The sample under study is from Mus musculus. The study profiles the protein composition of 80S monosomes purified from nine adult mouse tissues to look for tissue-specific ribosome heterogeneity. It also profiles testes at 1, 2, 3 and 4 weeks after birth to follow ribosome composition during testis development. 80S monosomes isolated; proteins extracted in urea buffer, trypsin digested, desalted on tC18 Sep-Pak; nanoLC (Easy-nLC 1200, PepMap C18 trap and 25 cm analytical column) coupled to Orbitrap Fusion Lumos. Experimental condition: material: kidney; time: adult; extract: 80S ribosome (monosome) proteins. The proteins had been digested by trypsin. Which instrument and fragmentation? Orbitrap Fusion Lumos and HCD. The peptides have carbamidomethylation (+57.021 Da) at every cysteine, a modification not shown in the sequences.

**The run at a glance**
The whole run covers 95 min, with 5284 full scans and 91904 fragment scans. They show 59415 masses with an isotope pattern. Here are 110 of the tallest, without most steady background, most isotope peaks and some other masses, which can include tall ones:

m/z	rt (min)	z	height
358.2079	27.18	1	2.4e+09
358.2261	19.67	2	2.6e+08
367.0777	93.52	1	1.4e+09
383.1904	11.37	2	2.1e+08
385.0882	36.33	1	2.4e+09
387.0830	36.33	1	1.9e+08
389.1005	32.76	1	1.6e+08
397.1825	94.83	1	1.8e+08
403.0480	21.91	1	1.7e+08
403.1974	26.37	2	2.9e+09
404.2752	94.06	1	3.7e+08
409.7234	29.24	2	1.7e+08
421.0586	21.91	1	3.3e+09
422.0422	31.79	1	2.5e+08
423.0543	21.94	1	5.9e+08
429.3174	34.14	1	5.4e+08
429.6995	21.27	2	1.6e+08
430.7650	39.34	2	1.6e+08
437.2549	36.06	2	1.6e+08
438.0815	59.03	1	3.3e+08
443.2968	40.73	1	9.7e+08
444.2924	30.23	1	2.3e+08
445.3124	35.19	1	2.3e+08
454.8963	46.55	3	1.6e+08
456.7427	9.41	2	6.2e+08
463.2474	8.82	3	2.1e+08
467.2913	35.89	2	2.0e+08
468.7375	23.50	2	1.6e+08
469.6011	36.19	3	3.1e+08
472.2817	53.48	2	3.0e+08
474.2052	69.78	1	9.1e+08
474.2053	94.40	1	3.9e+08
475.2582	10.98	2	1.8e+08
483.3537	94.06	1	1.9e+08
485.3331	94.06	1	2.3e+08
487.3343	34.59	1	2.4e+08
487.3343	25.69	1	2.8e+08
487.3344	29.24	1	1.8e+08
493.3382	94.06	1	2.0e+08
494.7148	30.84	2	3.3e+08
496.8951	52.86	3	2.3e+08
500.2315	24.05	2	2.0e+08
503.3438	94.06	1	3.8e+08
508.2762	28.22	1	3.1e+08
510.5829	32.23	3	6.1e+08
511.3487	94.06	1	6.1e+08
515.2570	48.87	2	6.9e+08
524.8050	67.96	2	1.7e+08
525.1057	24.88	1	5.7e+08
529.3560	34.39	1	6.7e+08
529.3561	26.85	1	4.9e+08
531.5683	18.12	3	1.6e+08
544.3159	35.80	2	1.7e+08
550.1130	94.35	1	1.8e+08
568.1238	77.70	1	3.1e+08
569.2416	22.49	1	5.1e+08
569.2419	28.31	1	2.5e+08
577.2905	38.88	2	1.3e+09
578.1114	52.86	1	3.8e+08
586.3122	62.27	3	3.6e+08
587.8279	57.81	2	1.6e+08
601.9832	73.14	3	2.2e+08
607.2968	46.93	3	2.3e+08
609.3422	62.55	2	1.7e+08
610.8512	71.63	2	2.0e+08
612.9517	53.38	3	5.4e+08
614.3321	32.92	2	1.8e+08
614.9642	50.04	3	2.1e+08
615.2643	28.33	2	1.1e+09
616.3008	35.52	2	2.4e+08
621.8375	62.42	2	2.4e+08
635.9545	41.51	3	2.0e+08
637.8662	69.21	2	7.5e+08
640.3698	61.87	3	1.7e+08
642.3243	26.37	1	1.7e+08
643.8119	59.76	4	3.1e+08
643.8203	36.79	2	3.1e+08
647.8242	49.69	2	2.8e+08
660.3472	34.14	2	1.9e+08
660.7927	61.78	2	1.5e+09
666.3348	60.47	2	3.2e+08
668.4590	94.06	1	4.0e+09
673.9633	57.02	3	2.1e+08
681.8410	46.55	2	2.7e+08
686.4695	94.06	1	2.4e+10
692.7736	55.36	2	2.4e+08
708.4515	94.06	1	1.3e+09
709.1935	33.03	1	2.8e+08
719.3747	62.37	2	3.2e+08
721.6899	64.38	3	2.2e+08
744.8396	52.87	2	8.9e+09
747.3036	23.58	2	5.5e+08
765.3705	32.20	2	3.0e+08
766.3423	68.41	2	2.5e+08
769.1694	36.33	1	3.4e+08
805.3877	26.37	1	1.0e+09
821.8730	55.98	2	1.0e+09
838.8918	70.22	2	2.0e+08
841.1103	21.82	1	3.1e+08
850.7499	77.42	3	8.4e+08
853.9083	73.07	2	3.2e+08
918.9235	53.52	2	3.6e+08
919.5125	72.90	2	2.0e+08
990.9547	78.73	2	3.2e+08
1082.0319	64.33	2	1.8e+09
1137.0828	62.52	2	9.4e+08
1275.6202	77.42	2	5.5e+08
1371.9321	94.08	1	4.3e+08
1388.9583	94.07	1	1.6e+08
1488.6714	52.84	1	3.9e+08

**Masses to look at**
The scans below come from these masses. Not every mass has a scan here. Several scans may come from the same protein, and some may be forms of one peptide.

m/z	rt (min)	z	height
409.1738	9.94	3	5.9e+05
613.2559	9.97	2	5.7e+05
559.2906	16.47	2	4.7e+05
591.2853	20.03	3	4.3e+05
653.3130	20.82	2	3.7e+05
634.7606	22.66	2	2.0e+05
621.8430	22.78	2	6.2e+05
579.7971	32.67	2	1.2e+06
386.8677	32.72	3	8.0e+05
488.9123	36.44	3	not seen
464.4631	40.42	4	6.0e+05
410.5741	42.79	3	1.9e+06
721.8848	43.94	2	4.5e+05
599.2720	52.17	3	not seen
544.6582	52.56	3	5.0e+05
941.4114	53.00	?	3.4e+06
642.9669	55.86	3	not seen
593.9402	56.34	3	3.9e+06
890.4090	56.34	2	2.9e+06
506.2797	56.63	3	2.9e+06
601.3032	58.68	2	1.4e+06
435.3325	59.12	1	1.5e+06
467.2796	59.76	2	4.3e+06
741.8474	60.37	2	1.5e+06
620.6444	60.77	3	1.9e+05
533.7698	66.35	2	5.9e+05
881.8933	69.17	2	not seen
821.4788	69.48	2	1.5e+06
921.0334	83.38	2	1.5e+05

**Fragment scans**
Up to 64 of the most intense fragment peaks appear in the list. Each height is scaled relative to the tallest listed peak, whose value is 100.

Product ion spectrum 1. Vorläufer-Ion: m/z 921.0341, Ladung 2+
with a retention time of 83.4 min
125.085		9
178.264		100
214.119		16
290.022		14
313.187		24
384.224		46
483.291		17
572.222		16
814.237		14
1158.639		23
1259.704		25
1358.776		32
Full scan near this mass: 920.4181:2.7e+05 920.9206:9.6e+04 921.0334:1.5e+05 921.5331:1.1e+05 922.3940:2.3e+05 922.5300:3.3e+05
Sequence: (carb)-GLVAVVTGGASGLGLATAKR 40%; none of these 60%
Protein: 3-hydroxyacyl-CoA dehydrogenase type-2 (Hsd17b10, A2AFQ2), if the peptide is right
Explained peaks: 214.119 = b2 | 313.187 = b3 | 384.224 = b4 | 483.291 = b5 | 1259.704 = y14 | 1358.776 = y15

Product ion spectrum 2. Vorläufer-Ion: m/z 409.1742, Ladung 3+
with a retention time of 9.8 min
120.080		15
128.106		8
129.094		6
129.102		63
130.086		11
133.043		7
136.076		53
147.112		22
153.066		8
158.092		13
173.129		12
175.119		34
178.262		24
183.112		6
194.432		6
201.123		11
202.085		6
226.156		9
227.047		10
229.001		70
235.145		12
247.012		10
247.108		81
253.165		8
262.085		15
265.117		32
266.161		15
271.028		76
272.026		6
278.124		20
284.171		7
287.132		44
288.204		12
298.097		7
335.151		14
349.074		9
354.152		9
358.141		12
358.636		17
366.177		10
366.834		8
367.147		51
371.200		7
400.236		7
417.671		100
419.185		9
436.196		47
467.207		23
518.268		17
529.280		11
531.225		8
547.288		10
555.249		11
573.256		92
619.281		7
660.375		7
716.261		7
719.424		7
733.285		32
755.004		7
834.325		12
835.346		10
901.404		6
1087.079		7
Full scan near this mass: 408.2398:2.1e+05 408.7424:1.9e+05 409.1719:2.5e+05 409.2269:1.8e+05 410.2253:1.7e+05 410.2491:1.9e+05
Sequence: EYVTCHTCR 99%
Protein: Eukaryotic translation initiation factor 2 subunit 2 (Eif2s2, Q99L45)
Explained peaks: 133.043 = imm C(cam) | 136.076 = imm Y | 158.092 = y1-NH3 | 173.129 = int VT-CO | 175.119 = y1 | 183.112 = int VT-H2O | 201.123 = int VT | 262.085 = int TC | 265.117 = a2 | 278.124 = y4-H2O^2+ | 287.132 = y4^2+ | 298.097 = int CH | 335.151 = y2 | 358.141 = y5-H2O^2+ | 358.636 = y5-NH3^2+ | 367.147 = y5^2+ | 417.671 = y6^2+ | 436.196 = y3 | 467.207 = y7^2+ | 555.249 = y4-H2O | 573.256 = y4 | 716.261 = y5-NH3 | 733.285 = y5

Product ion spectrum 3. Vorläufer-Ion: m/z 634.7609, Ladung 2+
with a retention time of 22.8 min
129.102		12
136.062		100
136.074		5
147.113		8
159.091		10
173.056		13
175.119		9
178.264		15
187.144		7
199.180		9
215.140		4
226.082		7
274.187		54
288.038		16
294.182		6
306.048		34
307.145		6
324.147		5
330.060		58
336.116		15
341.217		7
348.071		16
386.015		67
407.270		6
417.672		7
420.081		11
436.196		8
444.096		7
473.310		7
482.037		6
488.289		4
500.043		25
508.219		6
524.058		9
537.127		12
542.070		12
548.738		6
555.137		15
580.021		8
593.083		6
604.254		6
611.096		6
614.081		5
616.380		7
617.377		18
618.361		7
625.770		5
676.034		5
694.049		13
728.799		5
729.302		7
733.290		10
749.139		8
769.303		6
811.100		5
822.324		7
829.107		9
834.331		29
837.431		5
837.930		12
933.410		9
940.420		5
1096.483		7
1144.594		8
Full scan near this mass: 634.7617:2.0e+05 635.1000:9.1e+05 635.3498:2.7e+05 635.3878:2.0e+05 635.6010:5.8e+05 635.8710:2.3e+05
Sequence: (carb)-EYVTCHTCR 40%; none of these 60%
Protein: Eukaryotic translation initiation factor 2 subunit 2 (Eif2s2, Q99L45), if the peptide is right
Explained peaks: 136.074 = imm Y | 173.056 = b1 | 175.119 = y1 | 336.116 = b2 | 417.672 = y6^2+ | 436.196 = y3 | 548.738 = y8^2+ | 733.290 = y5 | 834.331 = y6 | 933.410 = y7 | 1096.483 = y8

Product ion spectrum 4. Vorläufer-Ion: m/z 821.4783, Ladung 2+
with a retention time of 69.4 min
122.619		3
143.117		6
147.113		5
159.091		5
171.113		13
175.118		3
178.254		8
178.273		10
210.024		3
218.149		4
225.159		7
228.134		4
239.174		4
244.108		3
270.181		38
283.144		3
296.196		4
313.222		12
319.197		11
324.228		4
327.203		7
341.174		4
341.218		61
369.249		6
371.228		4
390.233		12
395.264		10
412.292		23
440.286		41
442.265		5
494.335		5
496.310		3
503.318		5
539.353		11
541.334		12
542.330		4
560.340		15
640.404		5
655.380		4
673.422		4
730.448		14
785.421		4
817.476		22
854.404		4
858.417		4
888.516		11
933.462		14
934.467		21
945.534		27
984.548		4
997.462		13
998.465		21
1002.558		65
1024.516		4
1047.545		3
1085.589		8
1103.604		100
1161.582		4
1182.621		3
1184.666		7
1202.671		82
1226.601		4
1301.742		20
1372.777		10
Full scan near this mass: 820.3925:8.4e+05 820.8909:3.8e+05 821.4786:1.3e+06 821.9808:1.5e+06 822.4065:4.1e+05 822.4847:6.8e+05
Sequence: GLVAVVTGGASGLGLATAK 99%
Protein: 3-hydroxyacyl-CoA dehydrogenase type-2 (Hsd17b10, A2AFQ2)
Explained peaks: 143.117 = a2 | 147.113 = y1 | 171.113 = b2 | 218.149 = y2 | 228.134 = int GLG | 270.181 = b3 | 313.222 = a4 | 319.197 = y3 | 341.218 = b4 | 369.249 = int VAVV | 371.228 = int AVVT | 390.233 = y4 | 412.292 = a5 | 440.286 = b5 | 503.318 = y5 | 539.353 = b6 | 542.330 = y6-H2O | 560.340 = y6 | 640.404 = b7 | 673.422 = y7 | 730.448 = y8 | 817.476 = y9 | 888.516 = y10 | 945.534 = y11 | 984.548 = y12-H2O | 1002.558 = y12 | 1085.589 = y13-H2O | 1103.604 = y13 | 1184.666 = y14-H2O | 1202.671 = y14 | 1301.742 = y15 | 1372.777 = y16

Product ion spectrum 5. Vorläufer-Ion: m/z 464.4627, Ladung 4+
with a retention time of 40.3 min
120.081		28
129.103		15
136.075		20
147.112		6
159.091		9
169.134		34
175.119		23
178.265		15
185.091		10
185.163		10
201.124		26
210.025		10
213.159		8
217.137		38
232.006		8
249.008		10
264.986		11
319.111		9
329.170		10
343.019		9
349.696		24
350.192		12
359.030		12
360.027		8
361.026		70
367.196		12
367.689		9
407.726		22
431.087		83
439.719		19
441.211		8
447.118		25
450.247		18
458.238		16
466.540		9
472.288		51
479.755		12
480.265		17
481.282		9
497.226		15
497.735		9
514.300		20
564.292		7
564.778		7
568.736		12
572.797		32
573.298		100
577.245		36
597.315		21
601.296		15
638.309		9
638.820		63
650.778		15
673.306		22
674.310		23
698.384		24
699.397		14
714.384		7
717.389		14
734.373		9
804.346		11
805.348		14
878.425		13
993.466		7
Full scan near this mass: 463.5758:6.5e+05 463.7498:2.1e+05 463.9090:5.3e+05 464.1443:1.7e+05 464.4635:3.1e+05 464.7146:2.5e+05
Sequence: SKNQPFCDGSHFFQR 99%
Protein: CDGSH iron-sulfur domain-containing protein 3, mitochondrial (Cisd3, B1AR13)
Explained peaks: 120.081 = imm F | 175.119 = y1 | 367.689 = y5^2+ | 439.719 = y7^2+ | 441.211 = b4-NH3 | 450.247 = y3 | 458.238 = b4 | 466.540 = y11^3+ | 497.226 = y8^2+ | 568.736 = y9-NH3^2+ | 577.245 = y9^2+ | 597.315 = y4 | 650.778 = y10^2+ | 734.373 = y5 | 878.425 = y7 | 993.466 = y8

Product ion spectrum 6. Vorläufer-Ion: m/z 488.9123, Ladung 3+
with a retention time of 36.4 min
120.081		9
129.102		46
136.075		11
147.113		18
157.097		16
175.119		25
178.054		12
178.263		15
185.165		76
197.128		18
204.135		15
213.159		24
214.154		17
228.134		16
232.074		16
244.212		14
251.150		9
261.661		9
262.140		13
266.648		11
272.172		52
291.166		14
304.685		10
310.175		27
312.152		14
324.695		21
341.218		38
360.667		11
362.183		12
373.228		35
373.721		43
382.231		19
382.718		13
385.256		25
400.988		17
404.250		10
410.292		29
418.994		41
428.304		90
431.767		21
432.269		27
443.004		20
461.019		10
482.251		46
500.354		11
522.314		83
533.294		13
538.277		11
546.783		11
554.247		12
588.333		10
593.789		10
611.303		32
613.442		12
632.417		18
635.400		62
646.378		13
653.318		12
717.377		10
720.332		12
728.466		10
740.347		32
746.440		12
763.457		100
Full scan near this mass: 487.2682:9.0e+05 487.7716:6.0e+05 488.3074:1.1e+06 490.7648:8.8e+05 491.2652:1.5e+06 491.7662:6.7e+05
Sequence: no peptide assigned
A peptide near this m/z would explain some peaks: LVQIHIPR (2+, m/z 488.31): 175.119 = y1 | 213.159 = b2 | 272.172 = y2 | 341.218 = b3 | 385.256 = y3 | 522.314 = y4 | 635.400 = y5 | 763.457 = y6

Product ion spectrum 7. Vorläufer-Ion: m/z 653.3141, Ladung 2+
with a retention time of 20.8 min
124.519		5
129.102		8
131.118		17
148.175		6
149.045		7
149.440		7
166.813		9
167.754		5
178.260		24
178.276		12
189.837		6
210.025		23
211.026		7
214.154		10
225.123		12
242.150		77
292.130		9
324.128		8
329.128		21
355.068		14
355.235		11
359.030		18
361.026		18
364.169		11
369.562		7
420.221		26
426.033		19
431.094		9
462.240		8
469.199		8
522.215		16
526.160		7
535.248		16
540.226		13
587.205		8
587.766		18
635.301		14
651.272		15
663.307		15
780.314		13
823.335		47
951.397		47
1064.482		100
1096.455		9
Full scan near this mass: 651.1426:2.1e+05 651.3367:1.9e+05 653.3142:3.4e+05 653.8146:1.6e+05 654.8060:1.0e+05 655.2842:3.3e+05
Sequence: IQLQCQDGSTR 99%
Protein: Sclerostin domain-containing protein 1 (Sostdc1, Q9CQN4)
Explained peaks: 214.154 = a2 | 225.123 = b2-NH3 | 242.150 = b2 | 355.235 = b3 | 420.221 = y4 | 535.248 = y5 | 587.766 = y10-H2O^2+ | 663.307 = y6 | 823.335 = y7 | 951.397 = y8 | 1064.482 = y9

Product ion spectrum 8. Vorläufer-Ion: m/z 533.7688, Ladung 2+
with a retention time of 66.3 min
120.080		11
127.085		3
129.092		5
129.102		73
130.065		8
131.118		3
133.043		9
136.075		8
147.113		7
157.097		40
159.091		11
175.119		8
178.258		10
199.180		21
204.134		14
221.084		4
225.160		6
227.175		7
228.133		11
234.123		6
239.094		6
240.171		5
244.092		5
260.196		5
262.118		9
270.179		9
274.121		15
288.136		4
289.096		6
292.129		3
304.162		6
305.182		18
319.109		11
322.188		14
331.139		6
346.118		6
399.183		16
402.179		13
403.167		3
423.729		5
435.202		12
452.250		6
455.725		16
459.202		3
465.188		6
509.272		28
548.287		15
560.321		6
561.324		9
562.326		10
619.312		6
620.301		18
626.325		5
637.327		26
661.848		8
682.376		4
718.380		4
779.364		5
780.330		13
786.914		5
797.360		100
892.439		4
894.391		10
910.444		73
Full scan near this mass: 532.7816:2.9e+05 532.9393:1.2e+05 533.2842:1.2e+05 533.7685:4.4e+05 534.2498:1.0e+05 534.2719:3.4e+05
Sequence: (carb)-IICQGFTGK 85%; none of these 15%
Protein: Succinate--CoA ligase [ADP/GDP-forming] subunit alpha, mitochondrial (Suclg1, Q9WUM5)
Explained peaks: 120.080 = imm F | 129.102 = a1 | 133.043 = imm C(cam) | 147.113 = y1 | 157.097 = b1 | 204.134 = y2 | 270.179 = b2 | 274.121 = int IC | 289.096 = int CQ | 305.182 = y3 | 346.118 = int CQG | 399.183 = y7^2+ | 402.179 = int ICQ | 452.250 = y4 | 455.725 = y8^2+ | 459.202 = int ICQG | 509.272 = y5 | 620.301 = y6-NH3 | 637.327 = y6 | 780.330 = y7-NH3 | 797.360 = y7 | 892.439 = y8-H2O | 910.444 = y8

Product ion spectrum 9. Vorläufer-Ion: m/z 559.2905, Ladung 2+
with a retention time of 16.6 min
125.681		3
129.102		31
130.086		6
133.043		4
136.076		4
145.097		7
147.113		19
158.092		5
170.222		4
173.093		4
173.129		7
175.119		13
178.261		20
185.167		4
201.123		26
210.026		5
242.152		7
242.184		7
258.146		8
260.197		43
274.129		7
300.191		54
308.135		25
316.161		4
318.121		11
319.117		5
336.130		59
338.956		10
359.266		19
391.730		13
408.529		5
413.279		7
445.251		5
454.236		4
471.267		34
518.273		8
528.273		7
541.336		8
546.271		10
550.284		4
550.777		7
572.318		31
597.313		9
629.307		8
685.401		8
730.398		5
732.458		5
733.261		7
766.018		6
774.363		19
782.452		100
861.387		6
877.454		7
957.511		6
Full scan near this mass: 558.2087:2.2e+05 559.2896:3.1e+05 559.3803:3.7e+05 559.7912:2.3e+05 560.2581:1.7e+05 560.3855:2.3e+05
Sequence: (pyro)-QSHPLTPAQR 99%
Protein: UDP-glucuronosyltransferase 3A1 (Ugt3a1, Q3UP75)
Explained peaks: 158.092 = y1-NH3 | 175.119 = y1 | 308.135 = a3 | 318.121 = b3-H2O | 336.130 = b3 | 391.730 = y7^2+ | 471.267 = y4 | 518.273 = a5 | 546.271 = b5 | 550.284 = p-H2O^2+ | 550.777 = p-NH3^2+ | 572.318 = y5 | 629.307 = b6-H2O | 685.401 = y6 | 782.452 = y7

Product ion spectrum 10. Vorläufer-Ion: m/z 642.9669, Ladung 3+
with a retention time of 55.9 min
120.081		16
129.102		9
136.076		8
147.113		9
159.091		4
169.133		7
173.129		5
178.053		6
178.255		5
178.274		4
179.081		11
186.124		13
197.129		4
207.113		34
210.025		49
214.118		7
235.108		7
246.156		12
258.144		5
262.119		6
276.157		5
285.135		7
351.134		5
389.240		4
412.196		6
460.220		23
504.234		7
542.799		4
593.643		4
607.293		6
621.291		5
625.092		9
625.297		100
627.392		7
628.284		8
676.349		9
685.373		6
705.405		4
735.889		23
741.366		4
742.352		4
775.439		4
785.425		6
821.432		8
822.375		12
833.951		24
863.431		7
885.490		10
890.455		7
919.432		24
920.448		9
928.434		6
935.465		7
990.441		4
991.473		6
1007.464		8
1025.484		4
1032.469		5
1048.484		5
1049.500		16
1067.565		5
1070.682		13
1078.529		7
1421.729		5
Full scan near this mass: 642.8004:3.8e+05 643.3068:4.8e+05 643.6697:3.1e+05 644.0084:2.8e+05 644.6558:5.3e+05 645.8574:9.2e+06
Sequence: KENFNITCDDLKDGEK picked at isotope +1 25%; none of these 75%
Protein: RNA helicase (Ddx43, D3Z6P9), if the peptide is right
Explained peaks: 120.081 = imm F | 129.102 = y1-H2O | 147.113 = y1 | 258.144 = b2 | 276.157 = y2 | 460.220 = y8^2+ | 504.234 = b8^2+ | 919.432 = y8 | 990.441 = b8-NH3 | 1007.464 = b8

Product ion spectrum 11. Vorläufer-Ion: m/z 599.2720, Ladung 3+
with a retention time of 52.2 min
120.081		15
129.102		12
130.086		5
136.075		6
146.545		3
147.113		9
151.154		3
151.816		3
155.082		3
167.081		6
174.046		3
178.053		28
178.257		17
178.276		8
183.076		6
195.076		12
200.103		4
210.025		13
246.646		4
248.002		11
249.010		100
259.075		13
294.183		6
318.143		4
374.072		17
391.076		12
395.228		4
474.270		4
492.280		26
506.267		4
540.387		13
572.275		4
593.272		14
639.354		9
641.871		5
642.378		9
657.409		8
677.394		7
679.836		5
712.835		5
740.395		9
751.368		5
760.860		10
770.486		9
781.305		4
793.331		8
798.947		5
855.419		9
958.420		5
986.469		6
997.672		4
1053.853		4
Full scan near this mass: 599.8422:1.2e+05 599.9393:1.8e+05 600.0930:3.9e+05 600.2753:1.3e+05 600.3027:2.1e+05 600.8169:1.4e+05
Sequence: QM(ox)YGKGEMDTFPTFK 99%
Protein: ATP synthase peripheral stalk subunit F6, mitochondrial (Atp5pf, P97450)
Explained peaks: 120.081 = imm F | 129.102 = y1-H2O | 130.086 = y1-NH3 | 136.075 = imm Y | 147.113 = y1 | 246.646 = y4^2+ | 259.075 = b2-NH3 | 294.183 = y2 | 395.228 = y3 | 474.270 = y4-H2O | 492.280 = y4 | 593.272 = p-H2O^3+ | 639.354 = y5 | 740.395 = y6 | 760.860 = y13^2+ | 793.331 = b7-NH3 | 855.419 = y7 | 986.469 = y8

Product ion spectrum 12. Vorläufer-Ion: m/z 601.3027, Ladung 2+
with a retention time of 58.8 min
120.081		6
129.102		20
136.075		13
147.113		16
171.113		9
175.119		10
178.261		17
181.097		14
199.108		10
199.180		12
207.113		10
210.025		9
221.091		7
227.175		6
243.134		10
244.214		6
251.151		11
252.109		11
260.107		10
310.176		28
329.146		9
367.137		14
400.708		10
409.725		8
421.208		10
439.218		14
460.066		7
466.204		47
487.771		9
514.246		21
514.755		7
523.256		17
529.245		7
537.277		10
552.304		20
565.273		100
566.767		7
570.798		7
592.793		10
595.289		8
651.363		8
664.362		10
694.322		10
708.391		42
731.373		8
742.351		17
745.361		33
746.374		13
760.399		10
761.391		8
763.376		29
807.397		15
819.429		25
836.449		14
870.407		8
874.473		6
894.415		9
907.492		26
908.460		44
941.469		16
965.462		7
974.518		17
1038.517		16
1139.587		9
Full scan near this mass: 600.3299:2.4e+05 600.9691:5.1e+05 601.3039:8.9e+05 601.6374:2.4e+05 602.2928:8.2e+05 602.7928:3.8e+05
Sequence: (carb)-IHTLEDFQR 90%
Protein: 3-hydroxyacyl-CoA dehydrogenase type-2 (Hsd17b10, A2AFQ2)
Explained peaks: 120.081 = imm F | 129.102 = a1 | 175.119 = y1 | 514.246 = b8^2+ | 523.256 = y8^2+ | 565.273 = y4 | 592.793 = p-NH3^2+ | 694.322 = y5 | 807.397 = y6

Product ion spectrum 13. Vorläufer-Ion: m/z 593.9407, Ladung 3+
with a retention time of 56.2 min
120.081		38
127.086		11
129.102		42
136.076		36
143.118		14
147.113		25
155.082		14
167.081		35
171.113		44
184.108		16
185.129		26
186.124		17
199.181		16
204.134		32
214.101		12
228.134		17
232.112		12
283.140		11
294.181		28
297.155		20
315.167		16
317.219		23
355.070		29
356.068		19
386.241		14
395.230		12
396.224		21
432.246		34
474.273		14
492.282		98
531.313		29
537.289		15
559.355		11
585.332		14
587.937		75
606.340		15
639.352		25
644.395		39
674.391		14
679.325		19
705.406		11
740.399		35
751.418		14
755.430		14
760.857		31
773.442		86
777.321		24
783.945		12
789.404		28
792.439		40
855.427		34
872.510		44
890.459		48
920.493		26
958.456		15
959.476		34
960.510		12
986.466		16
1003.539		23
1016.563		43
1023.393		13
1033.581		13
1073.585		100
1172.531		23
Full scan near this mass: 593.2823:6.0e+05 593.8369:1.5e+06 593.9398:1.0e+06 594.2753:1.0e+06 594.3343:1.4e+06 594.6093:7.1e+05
Against scan 11, the neutral mass is about 15.99 Da lighter. Shared peaks include that scan's y2, y3, y4, y5, y6, y7, y8 and y13^2+.
Sequence: QMYGKGEMDTFPTFK 99%
Protein: ATP synthase peripheral stalk subunit F6, mitochondrial (Atp5pf, P97450)
Explained peaks: 120.081 = imm F | 129.102 = y1-H2O | 136.076 = imm Y | 147.113 = y1 | 232.112 = a2 | 294.181 = y2 | 395.230 = y3 | 474.273 = y4-H2O | 492.282 = y4 | 587.937 = p-H2O^3+ | 639.352 = y5 | 679.325 = y12^2+ | 740.399 = y6 | 760.857 = y13^2+ | 777.321 = b7-NH3 | 855.427 = y7 | 986.466 = y8 | 1023.393 = b9-NH3 | 1172.531 = y10
Another precursor seems to contribute: LGGSVELVDIGK (2+, m/z 593.84): 171.113 = b2 | 204.134 = y2 | 228.134 = b3 | 315.167 = b4 | 317.219 = y3 | 432.246 = y4 | 531.313 = y5 | 644.395 = y6 | 755.430 = b8 | 773.442 = y7 | 872.510 = y8 | 1016.563 = y10 | 1073.585 = y11

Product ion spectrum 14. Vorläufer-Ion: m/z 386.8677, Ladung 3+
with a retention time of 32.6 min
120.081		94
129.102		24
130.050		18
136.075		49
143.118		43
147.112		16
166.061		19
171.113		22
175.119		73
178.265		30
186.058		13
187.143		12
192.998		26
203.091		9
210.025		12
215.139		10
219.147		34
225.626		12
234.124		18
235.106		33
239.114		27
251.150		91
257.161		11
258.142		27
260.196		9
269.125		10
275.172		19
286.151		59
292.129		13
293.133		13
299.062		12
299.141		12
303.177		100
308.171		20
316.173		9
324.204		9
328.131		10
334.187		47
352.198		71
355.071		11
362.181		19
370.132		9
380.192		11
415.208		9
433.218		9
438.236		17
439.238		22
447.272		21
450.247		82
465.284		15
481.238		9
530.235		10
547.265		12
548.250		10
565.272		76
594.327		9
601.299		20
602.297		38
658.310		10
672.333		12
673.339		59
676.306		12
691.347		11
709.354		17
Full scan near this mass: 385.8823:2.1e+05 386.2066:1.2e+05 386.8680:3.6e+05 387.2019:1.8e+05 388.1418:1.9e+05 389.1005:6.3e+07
Sequence: IHTLEDFQR 99%
Protein: 3-hydroxyacyl-CoA dehydrogenase type-2 (Hsd17b10, A2AFQ2)
Explained peaks: 120.081 = imm F | 175.119 = y1 | 187.143 = int TL-CO | 215.139 = int TL | 225.626 = y3^2+ | 239.114 = int HT | 251.150 = b2 | 286.151 = y2-NH3 | 303.177 = y2 | 324.204 = a3 | 334.187 = b3-H2O | 352.198 = b3 | 433.218 = y3-NH3 | 447.272 = b4-H2O | 450.247 = y3 | 465.284 = b4 | 481.238 = int HTLE | 547.265 = y4-H2O | 548.250 = y4-NH3 | 565.272 = y4 | 594.327 = b5 | 676.306 = y5-H2O | 691.347 = b6-H2O | 709.354 = b6

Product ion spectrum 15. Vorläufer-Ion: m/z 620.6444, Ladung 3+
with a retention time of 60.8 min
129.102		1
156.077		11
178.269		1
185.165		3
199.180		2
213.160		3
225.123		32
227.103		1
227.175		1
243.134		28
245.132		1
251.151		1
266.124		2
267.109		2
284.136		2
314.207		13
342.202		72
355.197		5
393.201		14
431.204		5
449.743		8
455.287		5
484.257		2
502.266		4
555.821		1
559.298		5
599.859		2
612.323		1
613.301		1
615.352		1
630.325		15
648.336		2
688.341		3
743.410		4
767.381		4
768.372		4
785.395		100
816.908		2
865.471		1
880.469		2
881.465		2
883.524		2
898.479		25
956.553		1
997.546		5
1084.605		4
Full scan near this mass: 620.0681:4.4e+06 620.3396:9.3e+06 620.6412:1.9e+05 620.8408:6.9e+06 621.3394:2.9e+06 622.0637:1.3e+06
Sequence: IHQYFADLCSHLLSR 60%; none of these 40%
Protein: UDP-glucuronosyltransferase 3A1 (Ugt3a1, Q3UP75), if the peptide is right
Explained peaks: 251.151 = b2 | 484.257 = y8-H2O^2+

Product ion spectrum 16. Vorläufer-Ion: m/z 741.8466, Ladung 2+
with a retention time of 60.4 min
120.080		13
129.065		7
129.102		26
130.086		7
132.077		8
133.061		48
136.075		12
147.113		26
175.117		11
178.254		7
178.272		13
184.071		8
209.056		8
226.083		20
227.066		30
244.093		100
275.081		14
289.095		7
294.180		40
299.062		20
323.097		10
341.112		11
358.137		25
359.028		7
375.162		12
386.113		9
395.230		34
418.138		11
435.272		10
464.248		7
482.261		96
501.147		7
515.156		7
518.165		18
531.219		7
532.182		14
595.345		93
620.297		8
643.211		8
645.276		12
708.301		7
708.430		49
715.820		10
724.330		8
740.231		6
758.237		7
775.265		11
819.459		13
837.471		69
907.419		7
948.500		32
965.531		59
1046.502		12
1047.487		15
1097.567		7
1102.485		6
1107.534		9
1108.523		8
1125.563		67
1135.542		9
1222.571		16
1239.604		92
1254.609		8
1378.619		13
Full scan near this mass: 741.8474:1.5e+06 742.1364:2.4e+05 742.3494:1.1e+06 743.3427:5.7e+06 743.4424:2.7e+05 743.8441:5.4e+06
Sequence: DQNCQEILSTFK 99%
Protein: ADP-ribosyl cyclase/cyclic ADP-ribose hydrolase 1 (Cd38, P56528)
Explained peaks: 120.080 = imm F | 129.102 = y1-H2O | 130.086 = y1-NH3 | 147.113 = y1 | 226.083 = b2-H2O | 227.066 = b2-NH3 | 244.093 = b2 | 275.081 = int NC | 289.095 = int CQ | 294.180 = y2 | 341.112 = b3-NH3 | 358.137 = b3 | 395.230 = y3 | 418.138 = int CQE | 464.248 = y4-H2O | 482.261 = y4 | 518.165 = b4 | 531.219 = int CQEI | 532.182 = int NCQE | 595.345 = y5 | 708.430 = y6 | 758.237 = b6-NH3 | 775.265 = b6 | 819.459 = y7-H2O | 837.471 = y7 | 948.500 = y8-NH3 | 965.531 = y8 | 1125.563 = y9 | 1222.571 = y10-NH3 | 1239.604 = y10

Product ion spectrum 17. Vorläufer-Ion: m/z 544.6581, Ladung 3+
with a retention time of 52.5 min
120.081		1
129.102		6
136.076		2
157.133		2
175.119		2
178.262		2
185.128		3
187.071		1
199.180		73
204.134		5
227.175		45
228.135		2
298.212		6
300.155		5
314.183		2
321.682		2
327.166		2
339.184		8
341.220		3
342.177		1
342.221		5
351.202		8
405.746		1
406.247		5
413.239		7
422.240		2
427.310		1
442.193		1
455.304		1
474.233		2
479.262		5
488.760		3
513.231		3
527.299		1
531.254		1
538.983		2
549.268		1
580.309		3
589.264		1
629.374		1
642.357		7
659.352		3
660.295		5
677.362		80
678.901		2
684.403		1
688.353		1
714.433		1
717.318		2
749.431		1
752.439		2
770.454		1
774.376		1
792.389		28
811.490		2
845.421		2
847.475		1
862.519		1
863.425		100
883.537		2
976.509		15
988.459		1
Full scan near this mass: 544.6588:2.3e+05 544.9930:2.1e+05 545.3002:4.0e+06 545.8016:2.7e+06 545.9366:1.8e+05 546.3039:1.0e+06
Sequence: KFVNFILKPQLER 90%
Protein: Single Ig IL-1-related receptor (Sigirr, Q9JLZ8)
Explained peaks: 120.081 = imm F | 175.119 = y1 | 321.682 = y5^2+ | 527.299 = y4-H2O | 538.983 = p-NH3^3+ | 629.374 = y10^2+ | 642.357 = y5 | 678.901 = y11^2+ | 749.431 = b6 | 752.439 = y12^2+ | 770.454 = y6 | 862.519 = b7 | 883.537 = y7
Another precursor seems to contribute: LLADPTGAFGK (2+, m/z 545.30): 204.134 = y2 | 227.175 = b2 | 298.212 = b3 | 351.202 = y3 | 413.239 = b4 | 422.240 = y4 | 479.262 = y5 | 580.309 = y6 | 677.362 = y7 | 792.389 = y8 | 863.425 = y9 | 976.509 = y10

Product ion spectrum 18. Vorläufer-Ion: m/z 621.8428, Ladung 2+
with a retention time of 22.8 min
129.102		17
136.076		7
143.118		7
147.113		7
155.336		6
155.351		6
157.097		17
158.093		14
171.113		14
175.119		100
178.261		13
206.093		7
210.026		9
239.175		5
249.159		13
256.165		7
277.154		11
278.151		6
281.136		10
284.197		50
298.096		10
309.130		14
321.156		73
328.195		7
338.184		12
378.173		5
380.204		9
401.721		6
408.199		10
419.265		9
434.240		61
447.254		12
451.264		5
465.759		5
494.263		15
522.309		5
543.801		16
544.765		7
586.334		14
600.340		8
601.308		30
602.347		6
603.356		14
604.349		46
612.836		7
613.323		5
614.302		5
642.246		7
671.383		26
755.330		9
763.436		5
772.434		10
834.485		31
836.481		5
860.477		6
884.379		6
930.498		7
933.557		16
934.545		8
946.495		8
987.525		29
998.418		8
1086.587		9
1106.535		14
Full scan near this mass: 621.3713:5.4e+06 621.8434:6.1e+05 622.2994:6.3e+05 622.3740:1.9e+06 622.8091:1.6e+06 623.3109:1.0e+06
Sequence: (carb)-LVGGTTPGKGGQK 80%; none of these 20%
Protein: Succinate--CoA ligase [ADP/GDP-forming] subunit alpha, mitochondrial (Suclg1, Q9WUM5), if the peptide is right
Explained peaks: 129.102 = a1 | 147.113 = y1 | 157.097 = b1 | 256.165 = b2 | 447.254 = b10-H2O^2+ | 465.759 = y10^2+ | 494.263 = y11^2+ | 543.801 = y12^2+ | 612.836 = p-H2O^2+ | 613.323 = p-NH3^2+ | 671.383 = y7 | 772.434 = y8 | 930.498 = y10 | 987.525 = y11 | 1086.587 = y12

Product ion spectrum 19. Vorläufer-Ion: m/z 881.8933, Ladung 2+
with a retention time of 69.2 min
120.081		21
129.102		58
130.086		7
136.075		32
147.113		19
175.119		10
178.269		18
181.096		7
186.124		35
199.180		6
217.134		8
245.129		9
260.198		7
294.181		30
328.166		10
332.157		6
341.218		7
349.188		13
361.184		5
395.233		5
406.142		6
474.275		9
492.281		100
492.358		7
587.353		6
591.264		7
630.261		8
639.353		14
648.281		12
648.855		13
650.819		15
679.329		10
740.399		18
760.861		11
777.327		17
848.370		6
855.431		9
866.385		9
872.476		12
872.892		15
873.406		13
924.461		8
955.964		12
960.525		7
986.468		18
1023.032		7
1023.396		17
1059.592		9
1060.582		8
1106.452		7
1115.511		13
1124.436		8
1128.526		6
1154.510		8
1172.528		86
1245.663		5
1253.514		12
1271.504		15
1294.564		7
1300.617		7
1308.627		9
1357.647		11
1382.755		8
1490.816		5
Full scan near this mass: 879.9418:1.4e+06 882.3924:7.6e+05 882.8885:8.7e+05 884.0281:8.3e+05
Against scan 13, this peptide measures about 17.03 Da lighter. Shared peaks include that scan's y4, y5, y6, y7, y8, y10, y12^2+ and y13^2+.
Sequence: (pyro)-QMYGKGEMDTFPTFK 99%
Protein: ATP synthase peripheral stalk subunit F6, mitochondrial (Atp5pf, P97450)
Explained peaks: 120.081 = imm F | 129.102 = y1-H2O | 130.086 = y1-NH3 | 136.075 = imm Y | 147.113 = y1 | 186.124 = int GK | 217.134 = int FP-CO | 245.129 = int FP | 294.181 = y2 | 349.188 = int YGK | 395.233 = y3 | 406.142 = b3 | 474.275 = y4-H2O | 492.281 = y4 | 591.264 = b5 | 630.261 = b6-H2O | 639.353 = y5 | 648.281 = b6 | 650.819 = y11^2+ | 679.329 = y12^2+ | 740.399 = y6 | 760.861 = y13^2+ | 777.327 = b7 | 855.431 = y7 | 872.892 = p-H2O^2+ | 986.468 = y8 | 1023.396 = b9 | 1115.511 = y9 | 1124.436 = b10 | 1154.510 = y10-H2O | 1172.528 = y10 | 1253.514 = b11-H2O | 1271.504 = b11 | 1300.617 = y11 | 1357.647 = y12

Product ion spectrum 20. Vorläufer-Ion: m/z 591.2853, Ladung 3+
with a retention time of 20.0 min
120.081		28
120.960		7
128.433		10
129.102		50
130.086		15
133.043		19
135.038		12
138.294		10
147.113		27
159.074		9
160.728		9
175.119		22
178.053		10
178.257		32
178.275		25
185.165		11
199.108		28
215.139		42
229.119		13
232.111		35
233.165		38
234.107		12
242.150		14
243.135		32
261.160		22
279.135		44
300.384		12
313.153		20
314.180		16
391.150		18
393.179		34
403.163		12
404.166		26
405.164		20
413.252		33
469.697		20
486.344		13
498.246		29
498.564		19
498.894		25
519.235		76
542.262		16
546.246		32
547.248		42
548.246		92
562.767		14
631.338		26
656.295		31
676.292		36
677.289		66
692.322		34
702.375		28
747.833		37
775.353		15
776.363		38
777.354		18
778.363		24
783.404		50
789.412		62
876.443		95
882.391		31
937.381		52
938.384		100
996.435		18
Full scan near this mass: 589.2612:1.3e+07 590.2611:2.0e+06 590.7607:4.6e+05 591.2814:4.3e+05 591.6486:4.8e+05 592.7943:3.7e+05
Sequence: FLQCVKNPEHPSCR 99%
Protein: ADP-ribosyl cyclase/cyclic ADP-ribose hydrolase 1 (Cd38, P56528)
Explained peaks: 120.081 = imm F | 133.043 = imm C(cam) | 175.119 = y1 | 233.165 = a2 | 261.160 = b2 | 519.235 = y4 | 542.262 = y13^3+ | 548.246 = int PEHPS | 562.767 = y9^2+ | 656.295 = y5 | 692.322 = y11^2+ | 747.833 = y12-NH3^2+ | 882.391 = y7 | 996.435 = y8

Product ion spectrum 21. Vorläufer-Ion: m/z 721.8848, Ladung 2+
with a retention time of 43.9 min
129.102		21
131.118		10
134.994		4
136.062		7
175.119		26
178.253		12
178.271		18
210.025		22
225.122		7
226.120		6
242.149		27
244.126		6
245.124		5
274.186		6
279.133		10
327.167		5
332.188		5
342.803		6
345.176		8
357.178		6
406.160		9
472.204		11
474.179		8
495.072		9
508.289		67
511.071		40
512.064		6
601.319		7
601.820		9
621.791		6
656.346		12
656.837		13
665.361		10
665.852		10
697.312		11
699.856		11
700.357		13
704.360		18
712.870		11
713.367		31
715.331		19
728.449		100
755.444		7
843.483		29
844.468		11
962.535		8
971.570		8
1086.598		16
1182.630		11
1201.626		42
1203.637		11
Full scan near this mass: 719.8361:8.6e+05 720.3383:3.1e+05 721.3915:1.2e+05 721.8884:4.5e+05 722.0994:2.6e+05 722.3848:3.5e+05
Sequence: LQDDKDPMLIVR 99%
Protein: Single Ig IL-1-related receptor (Sigirr, Q9JLZ8)
Explained peaks: 175.119 = y1 | 225.122 = b2-NH3 | 242.149 = b2 | 274.186 = y2 | 357.178 = b3 | 472.204 = b4 | 601.319 = y10^2+ | 601.820 = y10^2+ M+1 | 656.346 = y11-H2O^2+ | 656.837 = y11-NH3^2+ | 697.312 = b6-H2O | 713.367 = p-NH3^2+ | 715.331 = b6 | 728.449 = y6 | 843.483 = y7 | 971.570 = y8 | 1086.598 = y9 | 1201.626 = y10

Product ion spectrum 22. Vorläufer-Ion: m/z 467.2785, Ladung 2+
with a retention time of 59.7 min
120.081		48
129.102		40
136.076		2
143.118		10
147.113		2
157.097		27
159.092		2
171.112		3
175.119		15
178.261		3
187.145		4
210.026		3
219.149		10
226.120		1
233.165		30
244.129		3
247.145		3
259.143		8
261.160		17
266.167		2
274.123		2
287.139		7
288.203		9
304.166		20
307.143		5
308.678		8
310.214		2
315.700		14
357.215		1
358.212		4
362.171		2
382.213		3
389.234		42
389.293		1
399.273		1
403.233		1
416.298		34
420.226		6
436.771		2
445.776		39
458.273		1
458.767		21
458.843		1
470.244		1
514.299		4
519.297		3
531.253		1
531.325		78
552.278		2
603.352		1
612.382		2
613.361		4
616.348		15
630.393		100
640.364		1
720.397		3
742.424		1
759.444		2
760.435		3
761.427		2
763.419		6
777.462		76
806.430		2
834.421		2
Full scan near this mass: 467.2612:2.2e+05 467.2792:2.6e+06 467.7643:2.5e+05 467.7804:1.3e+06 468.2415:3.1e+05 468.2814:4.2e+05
Sequence: (carb)-LFVDKIR 55%; none of these 45%
Protein: ATP synthase peripheral stalk subunit F6, mitochondrial (Atp5pf, P97450), if the peptide is right
Explained peaks: 120.081 = imm F | 129.102 = a1 | 157.097 = b1 | 175.119 = y1 | 219.149 = int FV-CO | 244.129 = int DK | 247.145 = int FV | 266.167 = y4^2+ | 288.203 = y2 | 304.166 = b2 | 315.700 = y5^2+ | 357.215 = int DKI | 362.171 = int FVD | 389.234 = y6^2+ | 399.273 = y3-NH3 | 403.233 = b3 | 416.298 = y3 | 458.273 = p-H2O^2+ | 458.767 = p-NH3^2+ | 514.299 = y4-NH3 | 531.325 = y4 | 612.382 = y5-H2O | 613.361 = y5-NH3 | 630.393 = y5 | 759.444 = b6 | 760.435 = y6-NH3 | 777.462 = y6

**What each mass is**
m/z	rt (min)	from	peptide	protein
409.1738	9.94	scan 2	EYVTCHTCR	Eif2s2
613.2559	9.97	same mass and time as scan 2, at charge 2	EYVTCHTCR	Eif2s2
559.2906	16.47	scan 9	(pyro)-QSHPLTPAQR	Ugt3a1
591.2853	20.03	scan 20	FLQCVKNPEHPSCR	Cd38
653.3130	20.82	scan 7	IQLQCQDGSTR	Sostdc1
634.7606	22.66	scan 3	(carb)-EYVTCHTCR (only a guess)	Eif2s2, if the peptide is right
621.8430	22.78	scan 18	(carb)-LVGGTTPGKGGQK (uncertain)	Suclg1, if the peptide is right
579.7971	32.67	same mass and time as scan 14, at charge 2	IHTLEDFQR	Hsd17b10
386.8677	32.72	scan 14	IHTLEDFQR	Hsd17b10
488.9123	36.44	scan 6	no label	-
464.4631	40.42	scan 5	SKNQPFCDGSHFFQR	Cisd3
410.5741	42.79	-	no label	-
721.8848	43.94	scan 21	LQDDKDPMLIVR	Sigirr
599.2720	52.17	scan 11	QM(ox)YGKGEMDTFPTFK	Atp5pf
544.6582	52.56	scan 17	KFVNFILKPQLER	Sigirr
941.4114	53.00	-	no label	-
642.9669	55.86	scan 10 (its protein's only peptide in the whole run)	KENFNITCDDLKDGEK picked at isotope +1 (only a guess)	Ddx43, if the peptide is right (rests on one peptide)
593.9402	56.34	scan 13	QMYGKGEMDTFPTFK	Atp5pf
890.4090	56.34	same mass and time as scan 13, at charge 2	QMYGKGEMDTFPTFK	Atp5pf
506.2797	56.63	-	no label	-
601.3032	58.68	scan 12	(carb)-IHTLEDFQR	Hsd17b10
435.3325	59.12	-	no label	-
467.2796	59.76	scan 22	(carb)-LFVDKIR (uncertain)	Atp5pf, if the peptide is right
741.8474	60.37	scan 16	DQNCQEILSTFK	Cd38
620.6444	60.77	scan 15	IHQYFADLCSHLLSR (uncertain)	Ugt3a1, if the peptide is right
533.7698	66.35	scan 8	(carb)-IICQGFTGK	Suclg1
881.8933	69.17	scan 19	(pyro)-QMYGKGEMDTFPTFK	Atp5pf
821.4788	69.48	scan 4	GLVAVVTGGASGLGLATAK	Hsd17b10
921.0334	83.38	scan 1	(carb)-GLVAVVTGGASGLGLATAKR (only a guess)	Hsd17b10, if the peptide is right

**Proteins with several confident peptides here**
- Scans 4, 12 and 14: 2 peptides of 3-hydroxyacyl-CoA dehydrogenase type-2 (Hsd17b10, A2AFQ2). These scans cover residues 10-28 and 108-116 of its 271 residues. Scan 1 may belong here too.
- Scans 16 and 20: 2 peptides of ADP-ribosyl cyclase/cyclic ADP-ribose hydrolase 1 (Cd38, P56528). These scans cover residues 83-94 and 288-301 of its 304 residues.
- Scans 17 and 21: 2 peptides of Single Ig IL-1-related receptor (Sigirr, Q9JLZ8). These scans cover residues 178-190 and 323-334 of its 409 residues.